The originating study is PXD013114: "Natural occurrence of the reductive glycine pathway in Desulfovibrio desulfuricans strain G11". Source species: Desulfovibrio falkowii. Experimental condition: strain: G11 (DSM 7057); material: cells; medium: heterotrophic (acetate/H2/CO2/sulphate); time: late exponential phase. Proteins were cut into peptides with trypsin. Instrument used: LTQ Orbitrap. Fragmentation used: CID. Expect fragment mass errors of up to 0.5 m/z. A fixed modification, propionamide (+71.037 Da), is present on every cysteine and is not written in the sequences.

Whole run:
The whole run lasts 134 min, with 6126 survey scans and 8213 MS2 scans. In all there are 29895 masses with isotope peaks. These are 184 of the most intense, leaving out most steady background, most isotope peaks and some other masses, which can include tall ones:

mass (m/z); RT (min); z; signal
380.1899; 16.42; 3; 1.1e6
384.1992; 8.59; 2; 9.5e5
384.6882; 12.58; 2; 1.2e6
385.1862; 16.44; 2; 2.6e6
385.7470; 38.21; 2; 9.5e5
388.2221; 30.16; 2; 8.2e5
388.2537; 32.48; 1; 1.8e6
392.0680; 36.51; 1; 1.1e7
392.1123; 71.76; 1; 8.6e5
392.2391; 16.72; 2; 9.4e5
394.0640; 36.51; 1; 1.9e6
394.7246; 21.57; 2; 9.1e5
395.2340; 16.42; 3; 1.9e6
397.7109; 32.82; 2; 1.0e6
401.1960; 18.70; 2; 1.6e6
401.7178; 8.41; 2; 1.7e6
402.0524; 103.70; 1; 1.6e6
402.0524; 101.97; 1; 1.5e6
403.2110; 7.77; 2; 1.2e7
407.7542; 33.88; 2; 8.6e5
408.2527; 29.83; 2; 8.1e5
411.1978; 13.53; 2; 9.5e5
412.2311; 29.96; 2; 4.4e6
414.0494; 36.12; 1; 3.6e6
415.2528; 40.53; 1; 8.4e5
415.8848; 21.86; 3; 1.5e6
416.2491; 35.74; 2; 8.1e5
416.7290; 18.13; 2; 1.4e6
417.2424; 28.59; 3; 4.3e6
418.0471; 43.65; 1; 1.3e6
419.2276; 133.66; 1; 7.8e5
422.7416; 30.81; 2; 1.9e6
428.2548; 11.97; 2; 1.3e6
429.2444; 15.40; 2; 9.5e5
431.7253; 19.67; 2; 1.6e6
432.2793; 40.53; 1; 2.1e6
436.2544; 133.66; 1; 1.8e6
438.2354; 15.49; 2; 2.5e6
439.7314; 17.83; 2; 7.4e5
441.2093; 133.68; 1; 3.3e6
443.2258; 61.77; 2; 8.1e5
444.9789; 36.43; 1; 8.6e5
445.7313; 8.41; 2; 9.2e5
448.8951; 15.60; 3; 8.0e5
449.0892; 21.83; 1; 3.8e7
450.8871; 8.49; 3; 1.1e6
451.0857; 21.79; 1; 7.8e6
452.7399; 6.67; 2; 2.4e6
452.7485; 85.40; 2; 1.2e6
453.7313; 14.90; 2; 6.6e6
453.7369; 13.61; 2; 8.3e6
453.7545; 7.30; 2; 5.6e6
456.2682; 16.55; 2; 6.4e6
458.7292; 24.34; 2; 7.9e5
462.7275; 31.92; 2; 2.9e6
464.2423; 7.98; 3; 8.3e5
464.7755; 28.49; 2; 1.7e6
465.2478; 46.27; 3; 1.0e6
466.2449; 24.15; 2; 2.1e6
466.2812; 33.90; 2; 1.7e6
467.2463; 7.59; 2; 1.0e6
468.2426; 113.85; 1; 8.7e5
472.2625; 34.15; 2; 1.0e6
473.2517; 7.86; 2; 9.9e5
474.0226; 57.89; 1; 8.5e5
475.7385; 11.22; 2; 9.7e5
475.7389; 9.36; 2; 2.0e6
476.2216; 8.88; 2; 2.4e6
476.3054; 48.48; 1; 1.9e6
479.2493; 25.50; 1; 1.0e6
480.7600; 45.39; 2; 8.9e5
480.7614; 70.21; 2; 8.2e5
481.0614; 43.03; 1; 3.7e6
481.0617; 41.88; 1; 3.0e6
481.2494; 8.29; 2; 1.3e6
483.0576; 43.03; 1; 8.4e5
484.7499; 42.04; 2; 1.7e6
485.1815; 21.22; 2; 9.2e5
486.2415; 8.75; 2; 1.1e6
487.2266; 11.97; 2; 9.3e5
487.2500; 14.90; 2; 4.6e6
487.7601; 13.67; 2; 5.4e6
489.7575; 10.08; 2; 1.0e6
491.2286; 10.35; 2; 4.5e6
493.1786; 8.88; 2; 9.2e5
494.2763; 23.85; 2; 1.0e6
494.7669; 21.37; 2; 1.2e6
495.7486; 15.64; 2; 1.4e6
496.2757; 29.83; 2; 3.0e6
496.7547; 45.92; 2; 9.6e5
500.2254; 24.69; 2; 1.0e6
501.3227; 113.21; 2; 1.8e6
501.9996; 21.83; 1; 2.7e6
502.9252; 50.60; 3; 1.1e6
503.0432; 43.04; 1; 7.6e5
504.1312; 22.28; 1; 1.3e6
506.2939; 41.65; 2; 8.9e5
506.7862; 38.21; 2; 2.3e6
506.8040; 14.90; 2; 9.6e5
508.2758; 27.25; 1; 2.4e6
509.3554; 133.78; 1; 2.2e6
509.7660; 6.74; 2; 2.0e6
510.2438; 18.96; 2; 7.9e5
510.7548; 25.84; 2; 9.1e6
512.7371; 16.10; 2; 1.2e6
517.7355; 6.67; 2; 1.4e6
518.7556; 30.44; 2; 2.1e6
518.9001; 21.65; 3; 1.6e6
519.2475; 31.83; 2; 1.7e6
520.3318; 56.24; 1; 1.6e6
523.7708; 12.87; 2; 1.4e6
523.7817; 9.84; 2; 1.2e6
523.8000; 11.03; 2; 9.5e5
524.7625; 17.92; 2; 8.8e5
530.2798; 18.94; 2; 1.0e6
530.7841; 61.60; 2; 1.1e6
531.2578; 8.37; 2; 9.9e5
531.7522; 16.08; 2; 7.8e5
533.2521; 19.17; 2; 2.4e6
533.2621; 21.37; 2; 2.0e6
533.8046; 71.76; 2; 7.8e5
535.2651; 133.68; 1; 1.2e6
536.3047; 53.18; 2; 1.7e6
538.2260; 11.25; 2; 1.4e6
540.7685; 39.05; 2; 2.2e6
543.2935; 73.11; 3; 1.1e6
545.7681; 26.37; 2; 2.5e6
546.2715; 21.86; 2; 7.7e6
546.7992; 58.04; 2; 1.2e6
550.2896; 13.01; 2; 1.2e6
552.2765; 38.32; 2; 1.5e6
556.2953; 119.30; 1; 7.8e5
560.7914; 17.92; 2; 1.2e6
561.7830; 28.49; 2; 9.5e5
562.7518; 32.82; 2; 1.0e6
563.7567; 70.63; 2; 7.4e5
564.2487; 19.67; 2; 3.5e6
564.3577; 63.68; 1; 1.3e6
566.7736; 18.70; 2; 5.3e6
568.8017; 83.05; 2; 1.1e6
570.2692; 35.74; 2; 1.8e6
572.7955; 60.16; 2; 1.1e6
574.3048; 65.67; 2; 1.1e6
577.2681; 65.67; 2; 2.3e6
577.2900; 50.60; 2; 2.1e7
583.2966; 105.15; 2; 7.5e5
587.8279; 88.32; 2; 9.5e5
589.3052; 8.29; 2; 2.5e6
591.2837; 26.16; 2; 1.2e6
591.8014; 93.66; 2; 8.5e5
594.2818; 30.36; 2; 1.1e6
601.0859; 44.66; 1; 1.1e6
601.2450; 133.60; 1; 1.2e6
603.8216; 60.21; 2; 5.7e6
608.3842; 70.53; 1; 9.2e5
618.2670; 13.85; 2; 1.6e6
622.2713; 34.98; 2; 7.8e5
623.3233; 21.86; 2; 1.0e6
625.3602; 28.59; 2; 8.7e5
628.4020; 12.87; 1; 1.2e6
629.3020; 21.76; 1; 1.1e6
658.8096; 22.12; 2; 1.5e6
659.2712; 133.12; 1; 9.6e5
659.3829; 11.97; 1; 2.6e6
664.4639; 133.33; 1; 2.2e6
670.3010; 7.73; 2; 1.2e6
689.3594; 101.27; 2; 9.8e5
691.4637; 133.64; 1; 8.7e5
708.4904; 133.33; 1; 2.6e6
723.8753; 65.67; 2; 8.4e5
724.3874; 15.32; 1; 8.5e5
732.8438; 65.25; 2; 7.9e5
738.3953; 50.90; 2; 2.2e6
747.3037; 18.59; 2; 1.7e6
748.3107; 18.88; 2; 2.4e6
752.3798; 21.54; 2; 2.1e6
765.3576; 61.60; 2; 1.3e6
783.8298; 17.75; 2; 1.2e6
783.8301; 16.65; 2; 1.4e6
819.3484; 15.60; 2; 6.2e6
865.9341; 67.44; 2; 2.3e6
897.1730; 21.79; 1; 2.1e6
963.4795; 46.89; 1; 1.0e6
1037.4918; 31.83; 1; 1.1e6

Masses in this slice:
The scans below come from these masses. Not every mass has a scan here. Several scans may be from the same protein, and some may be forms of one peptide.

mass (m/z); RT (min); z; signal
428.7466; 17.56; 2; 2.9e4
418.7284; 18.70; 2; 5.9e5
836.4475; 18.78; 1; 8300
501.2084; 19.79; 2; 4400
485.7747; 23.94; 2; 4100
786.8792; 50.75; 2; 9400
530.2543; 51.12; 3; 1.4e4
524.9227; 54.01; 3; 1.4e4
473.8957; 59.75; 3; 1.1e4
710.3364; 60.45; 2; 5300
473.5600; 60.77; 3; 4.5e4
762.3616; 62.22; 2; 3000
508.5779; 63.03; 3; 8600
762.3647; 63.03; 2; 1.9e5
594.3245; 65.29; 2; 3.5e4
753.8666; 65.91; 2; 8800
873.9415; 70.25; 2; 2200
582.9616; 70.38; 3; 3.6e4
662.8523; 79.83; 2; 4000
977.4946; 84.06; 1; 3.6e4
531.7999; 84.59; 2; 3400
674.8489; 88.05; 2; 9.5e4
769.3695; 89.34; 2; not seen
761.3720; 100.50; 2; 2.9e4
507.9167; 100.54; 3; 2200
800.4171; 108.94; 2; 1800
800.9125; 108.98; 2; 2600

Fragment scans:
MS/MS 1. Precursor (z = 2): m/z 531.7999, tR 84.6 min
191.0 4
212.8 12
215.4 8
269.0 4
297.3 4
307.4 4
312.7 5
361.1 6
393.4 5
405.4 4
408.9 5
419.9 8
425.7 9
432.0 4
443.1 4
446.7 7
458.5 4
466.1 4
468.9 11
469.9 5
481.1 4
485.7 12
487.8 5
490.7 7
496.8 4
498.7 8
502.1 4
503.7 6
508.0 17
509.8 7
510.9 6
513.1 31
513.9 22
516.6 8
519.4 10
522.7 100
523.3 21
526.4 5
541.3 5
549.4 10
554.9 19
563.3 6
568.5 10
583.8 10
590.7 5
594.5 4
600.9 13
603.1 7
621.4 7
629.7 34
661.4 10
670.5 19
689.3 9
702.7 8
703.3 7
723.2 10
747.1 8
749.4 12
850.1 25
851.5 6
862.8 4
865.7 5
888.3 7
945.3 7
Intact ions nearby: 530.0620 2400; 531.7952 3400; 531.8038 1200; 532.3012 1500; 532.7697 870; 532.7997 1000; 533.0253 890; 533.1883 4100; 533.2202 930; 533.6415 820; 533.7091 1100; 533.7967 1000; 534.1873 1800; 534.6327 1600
Fragment ions: y3 = 361.1 | y4 = 508.0 | y6 = 749.4 | y7 = 850.1 | y7^2 = 425.7 | b2 = 212.8 | b5 = 554.9 | b8 = 888.3 | y5-H2O = 603.1 | y8-H2O = 945.3 | parent-H2O^2 = 522.7
Rank 1: VLTQLFGER
Conf.: 99%

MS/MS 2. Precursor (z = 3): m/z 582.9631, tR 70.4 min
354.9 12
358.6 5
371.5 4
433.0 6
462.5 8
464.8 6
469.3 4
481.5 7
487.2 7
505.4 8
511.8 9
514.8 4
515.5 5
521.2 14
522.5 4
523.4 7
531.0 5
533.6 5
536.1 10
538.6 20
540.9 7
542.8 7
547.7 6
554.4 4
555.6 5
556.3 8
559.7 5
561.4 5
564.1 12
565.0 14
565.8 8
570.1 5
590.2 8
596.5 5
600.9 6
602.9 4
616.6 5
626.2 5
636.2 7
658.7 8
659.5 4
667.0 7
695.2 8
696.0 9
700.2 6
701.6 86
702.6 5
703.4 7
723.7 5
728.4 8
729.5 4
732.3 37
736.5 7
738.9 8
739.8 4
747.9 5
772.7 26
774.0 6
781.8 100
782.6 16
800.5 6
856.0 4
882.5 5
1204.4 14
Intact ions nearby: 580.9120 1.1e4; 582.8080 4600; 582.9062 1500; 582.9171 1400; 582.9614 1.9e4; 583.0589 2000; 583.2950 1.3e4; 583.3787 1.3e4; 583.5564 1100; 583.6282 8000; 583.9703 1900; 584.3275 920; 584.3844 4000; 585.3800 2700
Fragment ions: y5 = 636.2 | y9^2 = 554.4 | y10 = 1204.4 | y10^2 = 602.9 | y11^2 = 667.0 | y12^2 = 732.3 | y13^2 = 781.8 | b8 = 882.5 | b10^2 = 556.3 | y4-H2O = 487.2
Rank 1: ALVMKPLETQMDDQK
Conf.: 99%

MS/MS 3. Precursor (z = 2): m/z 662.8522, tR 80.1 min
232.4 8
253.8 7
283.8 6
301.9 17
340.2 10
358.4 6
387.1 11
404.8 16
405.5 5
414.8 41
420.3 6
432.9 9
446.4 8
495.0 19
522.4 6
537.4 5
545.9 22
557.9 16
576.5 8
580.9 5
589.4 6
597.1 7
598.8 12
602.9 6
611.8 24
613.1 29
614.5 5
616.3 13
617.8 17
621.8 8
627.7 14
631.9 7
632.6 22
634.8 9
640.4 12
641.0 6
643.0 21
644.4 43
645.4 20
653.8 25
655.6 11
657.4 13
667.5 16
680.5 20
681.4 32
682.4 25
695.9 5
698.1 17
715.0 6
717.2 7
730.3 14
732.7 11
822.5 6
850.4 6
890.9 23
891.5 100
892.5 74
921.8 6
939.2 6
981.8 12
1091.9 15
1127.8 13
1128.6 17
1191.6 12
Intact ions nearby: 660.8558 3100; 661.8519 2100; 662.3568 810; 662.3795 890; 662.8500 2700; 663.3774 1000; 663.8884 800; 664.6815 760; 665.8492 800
Fragment ions: y4 = 495.0 | y6 = 681.4 | y8 = 891.5 | y8^2 = 446.4 | y11^2 = 597.1 | b4 = 432.9 | b7 = 730.3 | y10-H2O^2 = 537.4 | b3-H2O = 301.9
Rank 1: MTSIPISVQGYK isolated at M+1
Conf.: 98%

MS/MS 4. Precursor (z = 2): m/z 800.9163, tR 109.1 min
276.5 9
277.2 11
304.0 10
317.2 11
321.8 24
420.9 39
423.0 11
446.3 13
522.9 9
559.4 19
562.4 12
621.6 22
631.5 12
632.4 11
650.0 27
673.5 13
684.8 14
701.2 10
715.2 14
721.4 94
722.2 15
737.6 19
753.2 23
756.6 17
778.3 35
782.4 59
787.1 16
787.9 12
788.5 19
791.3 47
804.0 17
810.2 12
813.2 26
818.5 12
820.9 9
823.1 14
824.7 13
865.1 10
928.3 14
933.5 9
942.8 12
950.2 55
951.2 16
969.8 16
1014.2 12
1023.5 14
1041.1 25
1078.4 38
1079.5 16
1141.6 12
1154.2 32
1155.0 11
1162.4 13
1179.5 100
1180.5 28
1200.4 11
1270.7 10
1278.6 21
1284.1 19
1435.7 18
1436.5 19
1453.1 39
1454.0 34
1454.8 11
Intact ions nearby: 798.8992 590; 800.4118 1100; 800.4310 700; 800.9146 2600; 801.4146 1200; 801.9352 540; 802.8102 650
Fragment ions: y3 = 317.2 | y4 = 446.3 | y7 = 787.1 | y8 = 950.2 | y9 = 1078.4 | y10 = 1179.5 | y11 = 1278.6 | y12^2 = 721.4 | b3 = 321.8 | b4 = 420.9 | b6 = 650.0 | b7 = 813.2 | b8 = 928.3 | b10 = 1154.2 | y10-NH3 = 1162.4 | b3-H2O = 304.0 | b13-NH3 = 1436.5 | parent-H2O^2 = 791.3 | y8 iso1 = 951.2 | y9 iso1 = 1079.5 | b10 iso1 = 1155.0 | y10 iso1 = 1180.5
Rank 1: SAYVTQYDILEGIK isolated at M+1
Conf.: 99%

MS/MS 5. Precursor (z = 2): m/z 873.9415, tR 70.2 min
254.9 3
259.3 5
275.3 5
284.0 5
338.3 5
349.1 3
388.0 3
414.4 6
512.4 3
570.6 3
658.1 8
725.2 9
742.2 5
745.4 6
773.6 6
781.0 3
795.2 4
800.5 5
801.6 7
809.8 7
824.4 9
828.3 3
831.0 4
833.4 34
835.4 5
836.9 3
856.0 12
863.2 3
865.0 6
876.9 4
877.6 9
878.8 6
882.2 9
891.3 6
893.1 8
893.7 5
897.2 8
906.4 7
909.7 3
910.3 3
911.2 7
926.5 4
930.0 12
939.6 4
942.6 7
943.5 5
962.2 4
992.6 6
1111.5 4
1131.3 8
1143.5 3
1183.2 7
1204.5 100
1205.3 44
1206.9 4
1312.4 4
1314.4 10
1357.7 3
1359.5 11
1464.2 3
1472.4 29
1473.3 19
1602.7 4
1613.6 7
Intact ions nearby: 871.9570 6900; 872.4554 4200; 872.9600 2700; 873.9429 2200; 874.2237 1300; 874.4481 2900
Fragment ions: y10 = 1204.5 | b3 = 284.0 | b8 = 882.2 | b10 = 1111.5 | b13 = 1472.4 | y11-H2O = 1314.4 | a7 = 725.2 | y11-H2O^2 or y11-NH3^2 = 658.1 | y10 iso1 = 1205.3 | b13 iso1 = 1473.3
Rank 1: ALVMKPLETQMDDQK
Conf.: 95%

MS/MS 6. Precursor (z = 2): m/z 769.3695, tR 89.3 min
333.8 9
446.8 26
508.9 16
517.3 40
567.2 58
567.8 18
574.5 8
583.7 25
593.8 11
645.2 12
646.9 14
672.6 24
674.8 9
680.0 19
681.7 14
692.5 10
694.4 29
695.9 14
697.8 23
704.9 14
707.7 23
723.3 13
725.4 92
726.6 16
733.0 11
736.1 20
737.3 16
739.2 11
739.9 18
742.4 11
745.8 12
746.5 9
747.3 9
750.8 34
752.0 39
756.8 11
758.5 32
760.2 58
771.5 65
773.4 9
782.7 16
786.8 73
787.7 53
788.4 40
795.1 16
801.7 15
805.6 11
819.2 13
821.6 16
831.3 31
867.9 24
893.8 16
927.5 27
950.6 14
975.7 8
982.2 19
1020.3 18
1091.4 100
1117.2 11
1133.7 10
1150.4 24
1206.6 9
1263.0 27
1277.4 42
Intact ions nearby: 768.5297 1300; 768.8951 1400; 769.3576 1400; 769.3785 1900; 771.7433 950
Fragment ions: y4 = 517.3 | y5 = 645.2 | y6 = 831.3 | y8 = 1091.4 | y9 = 1206.6 | y10 = 1277.4 | b9 = 1150.4 | parent-H2O^2 = 760.2
Rank 1: LM(ox)ADPYWQELQK
Conf.: 99%

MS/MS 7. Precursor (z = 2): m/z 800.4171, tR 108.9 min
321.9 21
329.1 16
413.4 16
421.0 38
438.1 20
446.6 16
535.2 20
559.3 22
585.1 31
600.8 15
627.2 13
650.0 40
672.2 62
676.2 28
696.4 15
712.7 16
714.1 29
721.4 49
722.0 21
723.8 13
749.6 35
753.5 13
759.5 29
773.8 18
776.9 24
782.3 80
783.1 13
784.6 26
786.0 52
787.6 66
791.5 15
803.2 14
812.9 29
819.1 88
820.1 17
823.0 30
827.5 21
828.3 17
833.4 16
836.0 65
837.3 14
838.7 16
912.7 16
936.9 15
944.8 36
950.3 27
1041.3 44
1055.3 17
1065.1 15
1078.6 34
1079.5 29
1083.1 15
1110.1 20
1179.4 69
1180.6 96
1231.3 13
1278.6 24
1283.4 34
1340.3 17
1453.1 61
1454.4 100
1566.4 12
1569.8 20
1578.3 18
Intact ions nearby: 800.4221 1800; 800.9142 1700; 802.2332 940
Fragment ions: y5 = 559.3 | y6 = 672.2 | y7 = 787.6 | y8 = 950.3 | y9 = 1078.6 | y10 = 1179.4 | y11 = 1278.6 | y12^2 = 721.4 | b3 = 321.9 | b4 = 421.0 | b6 = 650.0 | b9 = 1041.3 | b11 = 1283.4 | b12 = 1340.3 | parent-H2O^2 = 791.5 | y9 iso1 = 1079.5
Rank 1: SAYVTQYDILEGIK
Conf.: 99%

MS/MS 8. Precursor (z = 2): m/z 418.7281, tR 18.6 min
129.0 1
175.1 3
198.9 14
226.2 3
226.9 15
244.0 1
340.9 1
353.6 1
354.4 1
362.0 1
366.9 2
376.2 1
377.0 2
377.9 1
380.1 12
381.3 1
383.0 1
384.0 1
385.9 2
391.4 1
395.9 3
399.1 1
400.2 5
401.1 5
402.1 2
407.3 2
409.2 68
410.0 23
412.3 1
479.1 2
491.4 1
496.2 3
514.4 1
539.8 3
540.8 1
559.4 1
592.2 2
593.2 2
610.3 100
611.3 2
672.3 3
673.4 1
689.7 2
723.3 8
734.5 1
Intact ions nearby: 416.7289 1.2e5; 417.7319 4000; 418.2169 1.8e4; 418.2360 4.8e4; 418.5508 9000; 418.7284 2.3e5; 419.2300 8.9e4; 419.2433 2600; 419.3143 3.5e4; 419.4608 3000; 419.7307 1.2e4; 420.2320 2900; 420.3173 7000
Fragment ions: y4 = 496.2 | y5 = 610.3 | y6 = 723.3 | y5-NH3 = 593.2 | b6-H2O = 672.3 | parent-H2O^2 = 409.2 | y5 iso1 = 611.3
Rank 1: LINEGYK
Conf.: 98%

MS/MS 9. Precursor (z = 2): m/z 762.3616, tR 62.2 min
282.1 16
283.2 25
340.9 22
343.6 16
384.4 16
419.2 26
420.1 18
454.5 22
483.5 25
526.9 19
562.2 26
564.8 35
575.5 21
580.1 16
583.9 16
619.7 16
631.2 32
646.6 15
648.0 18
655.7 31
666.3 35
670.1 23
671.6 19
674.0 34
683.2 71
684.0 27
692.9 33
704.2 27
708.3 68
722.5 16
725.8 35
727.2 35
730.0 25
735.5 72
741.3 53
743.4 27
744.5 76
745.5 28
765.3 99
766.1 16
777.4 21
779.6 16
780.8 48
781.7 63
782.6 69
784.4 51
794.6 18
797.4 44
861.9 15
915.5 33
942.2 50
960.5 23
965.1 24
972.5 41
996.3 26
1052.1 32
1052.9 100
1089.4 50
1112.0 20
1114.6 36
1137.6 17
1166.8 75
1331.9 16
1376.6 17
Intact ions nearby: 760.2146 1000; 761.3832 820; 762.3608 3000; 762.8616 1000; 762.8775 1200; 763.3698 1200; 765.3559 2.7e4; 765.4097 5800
Fragment ions: y8 = 1052.9 | y8^2 = 526.9 | y9 = 1166.8 | y9^2 = 583.9 | y10^2 = 648.0 | b8 = 797.4 | b9 = 960.5 | b5-H2O = 454.5 | b8-H2O = 779.6 | b12-H2O = 1331.9
Rank 1: GTAQNPDIYFQNR
Conf.: 99%

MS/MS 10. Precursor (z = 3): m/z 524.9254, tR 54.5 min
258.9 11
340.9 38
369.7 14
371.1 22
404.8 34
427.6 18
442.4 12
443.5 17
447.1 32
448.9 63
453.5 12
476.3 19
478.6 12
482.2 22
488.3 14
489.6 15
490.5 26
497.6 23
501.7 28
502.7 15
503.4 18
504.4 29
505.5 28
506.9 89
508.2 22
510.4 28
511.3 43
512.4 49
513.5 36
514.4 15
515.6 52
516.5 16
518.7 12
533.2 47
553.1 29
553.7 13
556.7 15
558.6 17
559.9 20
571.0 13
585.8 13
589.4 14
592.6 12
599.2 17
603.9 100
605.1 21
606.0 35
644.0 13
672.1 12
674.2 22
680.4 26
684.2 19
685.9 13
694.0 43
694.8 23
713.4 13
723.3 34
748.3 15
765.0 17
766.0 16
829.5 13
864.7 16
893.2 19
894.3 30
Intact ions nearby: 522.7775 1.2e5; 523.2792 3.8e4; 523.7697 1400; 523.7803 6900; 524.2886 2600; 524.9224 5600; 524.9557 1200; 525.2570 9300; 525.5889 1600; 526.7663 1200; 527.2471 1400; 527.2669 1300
Fragment ions: y4 = 476.3 | y5 = 533.2 | y6 = 680.4 | y7^2 = 404.8 | y11^2 = 603.9 | y12^3 = 448.9 | y13^2 = 723.3 | b6 = 553.1 | b9 = 893.2 | b9^2 = 447.1 | y6^2 or y9^3 = 340.9
Rank 1: AGTHGEPDKFGVAMR
Conf.: 99%

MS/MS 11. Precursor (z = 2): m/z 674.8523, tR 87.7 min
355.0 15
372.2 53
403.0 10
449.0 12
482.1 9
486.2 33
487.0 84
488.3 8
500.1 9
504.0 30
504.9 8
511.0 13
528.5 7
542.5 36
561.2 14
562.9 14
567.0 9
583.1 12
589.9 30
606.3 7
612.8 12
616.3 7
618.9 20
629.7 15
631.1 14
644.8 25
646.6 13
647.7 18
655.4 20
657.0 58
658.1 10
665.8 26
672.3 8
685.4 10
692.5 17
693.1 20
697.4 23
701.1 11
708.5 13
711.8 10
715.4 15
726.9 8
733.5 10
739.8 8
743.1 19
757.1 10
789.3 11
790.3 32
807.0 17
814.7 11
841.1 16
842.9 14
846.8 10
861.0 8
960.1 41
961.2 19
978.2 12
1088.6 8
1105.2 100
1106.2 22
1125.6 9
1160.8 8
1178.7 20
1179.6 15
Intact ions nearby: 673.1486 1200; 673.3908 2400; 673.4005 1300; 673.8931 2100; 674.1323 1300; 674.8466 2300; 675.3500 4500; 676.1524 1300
Fragment ions: y3 = 372.2 | y5 = 542.5 | y6 = 655.4 | y10 = 1178.7 | y10^2 = 589.9 | b4 = 449.0 | b7-H2O = 789.3 | b7-NH3 = 790.3 | b10-NH3 = 1088.6 | parent-H2O^2 = 665.8 | y10 iso1 = 1179.6
Rank 1: AVYDNMLGLQPK
Conf.: 99%

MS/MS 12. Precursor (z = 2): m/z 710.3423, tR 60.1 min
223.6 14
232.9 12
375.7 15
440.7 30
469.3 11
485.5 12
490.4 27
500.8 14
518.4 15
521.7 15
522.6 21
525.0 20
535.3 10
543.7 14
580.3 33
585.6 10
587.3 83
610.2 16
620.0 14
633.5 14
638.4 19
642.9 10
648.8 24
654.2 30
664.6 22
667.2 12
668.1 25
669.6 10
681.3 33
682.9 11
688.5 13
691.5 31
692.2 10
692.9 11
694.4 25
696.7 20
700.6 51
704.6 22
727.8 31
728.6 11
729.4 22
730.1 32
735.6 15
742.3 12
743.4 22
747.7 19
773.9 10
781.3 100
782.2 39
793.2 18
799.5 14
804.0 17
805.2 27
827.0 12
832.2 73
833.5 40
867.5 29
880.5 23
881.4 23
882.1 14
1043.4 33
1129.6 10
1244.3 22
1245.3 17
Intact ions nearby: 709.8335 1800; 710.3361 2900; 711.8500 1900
Fragment ions: y4 = 490.4 | y5 = 587.3 | y7 = 781.3 | y8 = 880.5 | y8^2 = 440.7 | y9 = 1043.4 | b5 = 638.4 | b7 = 832.2 | b10 = 1129.6 | b11 = 1244.3 | a2 = 232.9 | a5 = 610.2 | parent-H2O^2 = 700.6 | y7 iso1 = 782.2 | b11 iso1 = 1245.3
Rank 1: LFDYVGHPEADR isolated at M+1
Conf.: 99%

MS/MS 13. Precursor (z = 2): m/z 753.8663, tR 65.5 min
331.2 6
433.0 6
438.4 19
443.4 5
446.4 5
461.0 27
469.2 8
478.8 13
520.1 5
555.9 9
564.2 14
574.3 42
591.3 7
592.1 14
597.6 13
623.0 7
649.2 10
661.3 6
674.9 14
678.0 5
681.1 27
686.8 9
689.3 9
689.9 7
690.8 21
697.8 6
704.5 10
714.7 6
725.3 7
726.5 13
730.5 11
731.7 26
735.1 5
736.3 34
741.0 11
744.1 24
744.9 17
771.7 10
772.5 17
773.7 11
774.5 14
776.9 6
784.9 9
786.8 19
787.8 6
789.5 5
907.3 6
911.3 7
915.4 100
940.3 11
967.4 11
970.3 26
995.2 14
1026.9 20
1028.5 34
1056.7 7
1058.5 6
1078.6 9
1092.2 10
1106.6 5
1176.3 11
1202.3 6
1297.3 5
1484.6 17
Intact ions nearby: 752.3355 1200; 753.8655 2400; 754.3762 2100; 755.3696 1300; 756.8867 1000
Fragment ions: y3 = 331.2 | y4 = 446.4 | y9 = 915.4 | y10 = 1028.5 | b5 = 592.1 | b6 = 649.2 | b11 = 1176.3 | b4-H2O = 461.0 | b5-H2O = 574.3 | a5 = 564.2
Rank 1: TYTILGPDEADPSK
Conf.: 90%

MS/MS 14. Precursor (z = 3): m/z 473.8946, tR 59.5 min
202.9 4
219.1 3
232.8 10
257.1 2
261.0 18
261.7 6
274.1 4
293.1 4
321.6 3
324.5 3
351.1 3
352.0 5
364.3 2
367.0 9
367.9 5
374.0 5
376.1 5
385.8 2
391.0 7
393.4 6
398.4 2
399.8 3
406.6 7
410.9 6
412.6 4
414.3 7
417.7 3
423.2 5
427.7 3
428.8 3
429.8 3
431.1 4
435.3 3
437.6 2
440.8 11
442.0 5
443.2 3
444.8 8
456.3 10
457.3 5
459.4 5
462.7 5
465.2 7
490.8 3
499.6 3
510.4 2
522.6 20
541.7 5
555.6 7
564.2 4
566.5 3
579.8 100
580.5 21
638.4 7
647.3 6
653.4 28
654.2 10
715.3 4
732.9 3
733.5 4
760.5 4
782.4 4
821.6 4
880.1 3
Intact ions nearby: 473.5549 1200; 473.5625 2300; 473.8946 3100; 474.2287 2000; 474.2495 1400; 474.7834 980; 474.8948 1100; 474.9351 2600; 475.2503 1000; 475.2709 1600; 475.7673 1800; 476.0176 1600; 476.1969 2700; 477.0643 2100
Fragment ions: y8^2 = 440.8 | y9^2 = 522.6 | y10^2 = 579.8 | y11^2 = 653.4 | b5 = 638.4 | b8-H2O^2 = 456.3
Rank 1: LFDYVGHPEADR isolated at M+1
Conf.: 98%

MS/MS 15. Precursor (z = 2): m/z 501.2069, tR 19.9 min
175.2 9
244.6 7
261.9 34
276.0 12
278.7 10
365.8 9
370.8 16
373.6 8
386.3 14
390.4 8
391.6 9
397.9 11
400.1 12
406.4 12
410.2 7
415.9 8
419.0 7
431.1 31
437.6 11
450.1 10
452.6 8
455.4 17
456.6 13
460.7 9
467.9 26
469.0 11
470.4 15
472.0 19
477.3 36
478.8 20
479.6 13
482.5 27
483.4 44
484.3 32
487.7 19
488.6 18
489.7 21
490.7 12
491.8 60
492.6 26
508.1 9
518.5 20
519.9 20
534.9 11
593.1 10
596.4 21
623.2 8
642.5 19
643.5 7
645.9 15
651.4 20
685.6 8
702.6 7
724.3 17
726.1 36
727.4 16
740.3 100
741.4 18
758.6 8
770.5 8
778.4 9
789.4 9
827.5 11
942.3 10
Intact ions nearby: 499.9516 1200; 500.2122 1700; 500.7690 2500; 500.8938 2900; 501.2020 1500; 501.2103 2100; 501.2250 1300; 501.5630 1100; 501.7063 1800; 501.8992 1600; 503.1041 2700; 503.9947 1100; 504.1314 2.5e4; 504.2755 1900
Fragment ions: y6 = 740.3 | y6^2 = 370.8 | y7 = 827.5 | b2 = 261.9 | b6 = 724.3 | parent-H2O^2 = 491.8 | y6 iso1 = 741.4
Rank 1: CSPYSDMK
Conf.: 90%

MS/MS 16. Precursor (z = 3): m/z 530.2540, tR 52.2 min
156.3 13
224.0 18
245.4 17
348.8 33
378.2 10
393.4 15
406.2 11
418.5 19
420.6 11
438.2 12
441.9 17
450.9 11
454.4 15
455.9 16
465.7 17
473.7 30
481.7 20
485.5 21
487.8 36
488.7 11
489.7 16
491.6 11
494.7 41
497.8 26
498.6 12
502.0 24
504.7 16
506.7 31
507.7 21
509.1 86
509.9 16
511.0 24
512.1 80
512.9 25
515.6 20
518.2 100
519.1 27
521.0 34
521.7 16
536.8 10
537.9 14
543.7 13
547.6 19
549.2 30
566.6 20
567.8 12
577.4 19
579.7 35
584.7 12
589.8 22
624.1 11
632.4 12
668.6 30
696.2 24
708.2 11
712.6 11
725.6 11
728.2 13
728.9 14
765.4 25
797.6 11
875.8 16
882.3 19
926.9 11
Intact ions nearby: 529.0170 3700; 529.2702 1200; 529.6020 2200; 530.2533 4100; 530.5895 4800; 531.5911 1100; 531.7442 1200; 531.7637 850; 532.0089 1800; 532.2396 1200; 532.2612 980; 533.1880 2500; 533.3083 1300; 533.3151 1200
Fragment ions: y5 = 549.2 | y6 = 696.2 | y6^2 = 348.8 | y13^3 = 487.8 | y14^3 = 506.7 | b10^2 = 521.0 | b5-H2O = 406.2
Rank 1: AGTHGEPDKFGVAM(ox)R
Conf.: 90%

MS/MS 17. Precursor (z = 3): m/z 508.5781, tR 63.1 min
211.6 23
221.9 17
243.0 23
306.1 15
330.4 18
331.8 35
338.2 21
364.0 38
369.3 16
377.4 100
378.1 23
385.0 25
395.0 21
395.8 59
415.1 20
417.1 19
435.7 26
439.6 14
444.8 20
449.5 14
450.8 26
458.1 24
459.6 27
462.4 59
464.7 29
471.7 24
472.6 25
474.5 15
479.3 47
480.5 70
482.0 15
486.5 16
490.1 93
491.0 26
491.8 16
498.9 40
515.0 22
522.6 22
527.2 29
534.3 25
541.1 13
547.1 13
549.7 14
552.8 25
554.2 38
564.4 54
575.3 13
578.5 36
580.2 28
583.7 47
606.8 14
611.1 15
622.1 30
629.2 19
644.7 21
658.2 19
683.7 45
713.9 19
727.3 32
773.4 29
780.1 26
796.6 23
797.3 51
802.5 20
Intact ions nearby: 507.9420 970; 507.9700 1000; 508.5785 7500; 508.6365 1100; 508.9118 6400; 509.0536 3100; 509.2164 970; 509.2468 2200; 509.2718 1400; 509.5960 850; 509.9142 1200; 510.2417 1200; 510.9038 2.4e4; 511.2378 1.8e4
Fragment ions: y3 = 417.1 | y4 = 564.4 | y5 = 727.3 | y9^2 = 583.7 | y11^2 = 683.7 | b8 = 797.3 | b9^2 = 480.5 | b10^2 = 554.2
Rank 1: GTAQNPDIYFQNR
Conf.: 99%

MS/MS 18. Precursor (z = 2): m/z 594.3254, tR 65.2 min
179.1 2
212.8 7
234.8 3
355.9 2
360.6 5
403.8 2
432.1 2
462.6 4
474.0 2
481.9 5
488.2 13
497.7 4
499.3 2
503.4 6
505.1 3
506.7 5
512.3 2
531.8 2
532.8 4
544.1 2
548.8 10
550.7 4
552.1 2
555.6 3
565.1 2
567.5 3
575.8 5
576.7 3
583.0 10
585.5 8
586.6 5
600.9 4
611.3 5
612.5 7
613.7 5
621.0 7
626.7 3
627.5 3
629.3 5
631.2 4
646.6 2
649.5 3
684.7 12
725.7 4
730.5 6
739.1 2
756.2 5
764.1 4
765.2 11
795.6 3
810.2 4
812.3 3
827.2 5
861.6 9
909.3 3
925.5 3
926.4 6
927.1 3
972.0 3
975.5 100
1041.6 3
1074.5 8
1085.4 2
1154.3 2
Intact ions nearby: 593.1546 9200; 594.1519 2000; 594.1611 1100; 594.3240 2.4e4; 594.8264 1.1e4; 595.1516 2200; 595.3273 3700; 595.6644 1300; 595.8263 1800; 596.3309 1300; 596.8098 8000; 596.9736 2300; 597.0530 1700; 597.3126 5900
Fragment ions: y4 = 432.1 | y8 = 861.6 | y9 = 975.5 | y9^2 = 488.2 | y10 = 1074.5 | b7 = 756.2 | b8 = 827.2 | b9 = 926.4 | b10 = 1041.6 | b8-NH3 = 810.2 | b9-NH3 = 909.3 | parent-H2O^2 = 585.5
Rank 1: IVNMNIAAVDK
Conf.: 99%

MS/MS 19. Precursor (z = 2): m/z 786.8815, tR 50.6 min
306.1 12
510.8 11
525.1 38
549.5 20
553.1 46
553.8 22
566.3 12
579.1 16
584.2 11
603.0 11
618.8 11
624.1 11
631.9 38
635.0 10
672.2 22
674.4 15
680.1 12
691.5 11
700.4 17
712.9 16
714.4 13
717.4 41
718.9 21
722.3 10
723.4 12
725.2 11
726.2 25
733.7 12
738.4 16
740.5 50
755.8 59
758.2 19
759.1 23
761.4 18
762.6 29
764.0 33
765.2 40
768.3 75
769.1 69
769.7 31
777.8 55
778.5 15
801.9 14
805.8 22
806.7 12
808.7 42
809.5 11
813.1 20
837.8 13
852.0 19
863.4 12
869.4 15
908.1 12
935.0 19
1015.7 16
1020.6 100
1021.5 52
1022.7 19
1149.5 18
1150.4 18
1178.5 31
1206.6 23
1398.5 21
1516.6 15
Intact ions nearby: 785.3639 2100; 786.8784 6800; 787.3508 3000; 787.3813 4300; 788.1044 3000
Fragment ions: y2 = 306.1 | y6 = 680.1 | y7 = 808.7 | y9 = 1020.6 | y9^2 = 510.8 | y10 = 1149.5 | y11 = 1206.6 | y12^2 = 672.2 | b6 = 553.1 | b8 = 765.2 | b14 = 1398.5 | b12-H2O = 1178.5 | a6 = 525.1 | parent-H2O^2 = 777.8 | y9 iso1 = 1021.5
Rank 1: AGTHGEPDKFGVAMR
Conf.: 99%

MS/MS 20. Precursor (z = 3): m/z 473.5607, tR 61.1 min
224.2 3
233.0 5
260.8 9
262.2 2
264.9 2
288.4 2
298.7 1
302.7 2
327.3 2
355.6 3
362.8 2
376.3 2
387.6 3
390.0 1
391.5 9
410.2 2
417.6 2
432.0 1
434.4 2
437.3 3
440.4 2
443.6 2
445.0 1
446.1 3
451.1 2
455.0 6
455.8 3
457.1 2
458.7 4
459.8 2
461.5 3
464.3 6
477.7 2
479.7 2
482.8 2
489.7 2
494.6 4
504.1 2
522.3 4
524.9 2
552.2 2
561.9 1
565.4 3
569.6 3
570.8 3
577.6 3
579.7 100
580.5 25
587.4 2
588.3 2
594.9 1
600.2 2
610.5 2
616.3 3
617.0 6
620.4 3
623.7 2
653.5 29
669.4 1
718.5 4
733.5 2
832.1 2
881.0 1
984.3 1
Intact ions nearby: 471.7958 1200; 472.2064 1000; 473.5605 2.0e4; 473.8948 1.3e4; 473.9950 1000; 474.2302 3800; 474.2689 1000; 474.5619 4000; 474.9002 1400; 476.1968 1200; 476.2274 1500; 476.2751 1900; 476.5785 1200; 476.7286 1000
Fragment ions: y5 = 587.4 | y7^2 = 391.5 | y10^2 = 579.7 | y11^2 = 653.5 | b3 = 376.3 | b10^2 = 565.4
Rank 1: LFDYVGHPEADR
Conf.: 99%

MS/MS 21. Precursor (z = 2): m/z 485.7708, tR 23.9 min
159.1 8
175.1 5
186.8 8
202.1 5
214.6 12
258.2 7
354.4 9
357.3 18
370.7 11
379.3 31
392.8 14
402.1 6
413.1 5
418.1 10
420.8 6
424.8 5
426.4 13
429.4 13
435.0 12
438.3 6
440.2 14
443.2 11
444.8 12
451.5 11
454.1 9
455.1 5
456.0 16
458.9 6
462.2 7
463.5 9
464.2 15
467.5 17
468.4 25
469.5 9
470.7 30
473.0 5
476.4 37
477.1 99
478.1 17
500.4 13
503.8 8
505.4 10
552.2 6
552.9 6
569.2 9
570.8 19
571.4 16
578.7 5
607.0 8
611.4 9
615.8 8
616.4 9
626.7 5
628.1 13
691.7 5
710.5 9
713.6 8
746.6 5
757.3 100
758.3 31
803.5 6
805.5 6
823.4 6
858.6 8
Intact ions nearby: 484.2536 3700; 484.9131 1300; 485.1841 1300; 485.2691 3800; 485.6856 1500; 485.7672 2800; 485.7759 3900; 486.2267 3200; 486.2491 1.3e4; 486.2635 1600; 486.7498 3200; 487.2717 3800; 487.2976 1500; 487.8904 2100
Fragment ions: y1 = 175.1 | y4 = 402.1 | y6 = 616.4 | y7 = 713.6 | y7^2 = 357.3 | y8^2 = 392.8 | b3 = 258.2 | b5 = 456.0 | b6 = 569.2 | b5-H2O = 438.3 | a2 = 159.1 | parent-H2O^2 = 477.1
Rank 1: GEAPTIVAGR
Conf.: 70%
Alternative assignments: another sequence or form - 30%

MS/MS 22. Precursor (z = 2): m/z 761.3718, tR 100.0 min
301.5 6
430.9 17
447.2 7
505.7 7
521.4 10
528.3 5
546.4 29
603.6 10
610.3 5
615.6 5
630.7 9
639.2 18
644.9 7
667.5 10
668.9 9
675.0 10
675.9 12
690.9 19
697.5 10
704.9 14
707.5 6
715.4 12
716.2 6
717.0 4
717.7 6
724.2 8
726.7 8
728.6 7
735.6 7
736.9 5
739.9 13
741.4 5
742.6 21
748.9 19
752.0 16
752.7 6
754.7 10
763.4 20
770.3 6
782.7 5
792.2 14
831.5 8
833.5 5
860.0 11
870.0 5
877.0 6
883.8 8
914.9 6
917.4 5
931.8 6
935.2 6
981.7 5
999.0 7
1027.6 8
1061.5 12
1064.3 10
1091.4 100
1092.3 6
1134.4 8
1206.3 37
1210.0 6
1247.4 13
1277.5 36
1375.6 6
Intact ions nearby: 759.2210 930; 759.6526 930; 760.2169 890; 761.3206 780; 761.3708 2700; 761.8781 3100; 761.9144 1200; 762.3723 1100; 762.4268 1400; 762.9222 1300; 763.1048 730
Compared with scan 6, this peptide measures about 16.00 Da lighter. The peaks in common include that scan's y6, y8, y9 and y10. Shifted by that mass: that scan's b9 to 1134.4.
Fragment ions: y6 = 831.5 | y8 = 1091.4 | y8^2 = 546.4 | y9 = 1206.3 | y9^2 = 603.6 | y10 = 1277.5 | y10^2 = 639.2 | y11^2 = 704.9 | b4 = 430.9 | b6 = 690.9 | b7 = 877.0 | b9 = 1134.4 | b10 = 1247.4 | b11 = 1375.6 | parent-H2O^2 = 752.0 | y8 iso1 = 1092.3
Rank 1: LMADPYWQELQK
Conf.: 99%

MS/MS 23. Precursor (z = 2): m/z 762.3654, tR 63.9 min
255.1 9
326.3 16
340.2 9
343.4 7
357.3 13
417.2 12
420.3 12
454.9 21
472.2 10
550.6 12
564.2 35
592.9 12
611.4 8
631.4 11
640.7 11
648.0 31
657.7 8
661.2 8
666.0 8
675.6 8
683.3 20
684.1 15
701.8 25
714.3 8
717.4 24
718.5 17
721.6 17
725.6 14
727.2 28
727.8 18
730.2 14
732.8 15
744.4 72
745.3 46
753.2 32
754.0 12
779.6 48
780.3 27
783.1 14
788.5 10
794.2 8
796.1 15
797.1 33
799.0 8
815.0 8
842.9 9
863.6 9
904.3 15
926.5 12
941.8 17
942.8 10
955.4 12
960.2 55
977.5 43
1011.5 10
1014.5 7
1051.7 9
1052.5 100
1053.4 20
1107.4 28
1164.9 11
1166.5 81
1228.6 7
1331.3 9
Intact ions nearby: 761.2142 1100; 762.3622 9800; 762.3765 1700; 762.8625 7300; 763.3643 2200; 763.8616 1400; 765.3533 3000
The same neutral mass as scan 17, in a different charge state. Recurring here: that scan's b8, y3, y4, y5 and y11^2.
Fragment ions: y3 = 417.2 | y4 = 564.2 | y5 = 727.2 | y7 = 955.4 | y8 = 1052.5 | y9 = 1166.5 | y10^2 = 648.0 | y11^2 = 683.3 | b5 = 472.2 | b8 = 797.1 | b9 = 960.2 | b10 = 1107.4 | b4-H2O = 340.2 | b5-NH3 = 454.9 | b7-H2O = 666.0 | b8-NH3 = 780.3 | parent-H2O^2 = 753.2 | y8 iso1 = 1053.4
Rank 1: GTAQNPDIYFQNR
Conf.: 99%

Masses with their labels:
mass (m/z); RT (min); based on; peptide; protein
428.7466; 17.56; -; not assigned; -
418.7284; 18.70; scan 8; LINEGYK; ABC transporter substrate-binding protein (A0ABQ0E5D5)
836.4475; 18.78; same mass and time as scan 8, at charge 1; LINEGYK; ABC transporter substrate-binding protein (A0ABQ0E5D5)
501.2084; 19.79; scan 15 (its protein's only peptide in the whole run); CSPYSDMK; TetR/AcrR family transcriptional regulator (A0ABQ0E7I3) (rests on one peptide)
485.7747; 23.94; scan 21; GEAPTIVAGR (uncertain); nifJ, if the peptide is right
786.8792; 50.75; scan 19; AGTHGEPDKFGVAMR; ABC transporter substrate-binding protein (A0ABQ0E5D5)
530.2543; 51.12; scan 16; AGTHGEPDKFGVAM(ox)R; ABC transporter substrate-binding protein (A0ABQ0E5D5)
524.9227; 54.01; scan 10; AGTHGEPDKFGVAMR; ABC transporter substrate-binding protein (A0ABQ0E5D5)
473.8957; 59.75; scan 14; LFDYVGHPEADR isolated at M+1; nifJ
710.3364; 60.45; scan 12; LFDYVGHPEADR isolated at M+1; nifJ
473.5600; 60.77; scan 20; LFDYVGHPEADR; nifJ
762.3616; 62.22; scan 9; GTAQNPDIYFQNR; nifJ
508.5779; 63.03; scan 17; GTAQNPDIYFQNR; nifJ
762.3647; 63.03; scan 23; GTAQNPDIYFQNR; nifJ
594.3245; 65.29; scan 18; IVNMNIAAVDK; nifJ
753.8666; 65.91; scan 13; TYTILGPDEADPSK; greA
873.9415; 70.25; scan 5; ALVMKPLETQMDDQK; nifJ
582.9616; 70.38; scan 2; ALVMKPLETQMDDQK; nifJ
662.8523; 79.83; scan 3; MTSIPISVQGYK isolated at M+1; greA
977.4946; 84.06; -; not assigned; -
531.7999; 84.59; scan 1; VLTQLFGER; nifJ
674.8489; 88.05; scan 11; AVYDNMLGLQPK; nifJ
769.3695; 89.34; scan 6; LM(ox)ADPYWQELQK; ABC transporter substrate-binding protein (A0ABQ0E5D5)
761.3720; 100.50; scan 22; LMADPYWQELQK; ABC transporter substrate-binding protein (A0ABQ0E5D5)
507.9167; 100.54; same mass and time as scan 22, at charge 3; LMADPYWQELQK; ABC transporter substrate-binding protein (A0ABQ0E5D5)
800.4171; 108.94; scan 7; SAYVTQYDILEGIK; nifJ
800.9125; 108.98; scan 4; SAYVTQYDILEGIK isolated at M+1; nifJ

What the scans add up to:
- Scans 1, 2, 4, 5, 7, 9, 11, 12, 14, 17, 18, 20 and 23: 7 peptides of Pyruvate:ferredoxin oxidoreductase (nifJ, A0ABQ0EAY1). These scans cover residues 216-228, 259-270, 375-386, 490-503, 595-605, 759-773 and 822-830 of its 1178 residues. Scan 21 may belong here too.
- Scans 3 and 13: 2 peptides of Transcription elongation factor GreA (greA, A0ABQ0E809). These scans cover residues 1-12 and 102-115 of its 162 residues.
- Scans 6, 8, 10, 16, 19 and 22: 3 peptides of ABC transporter substrate-binding protein (Defa_04420, A0ABQ0E5D5). These scans cover residues 200-214, 223-229 and 231-242 of its 247 residues.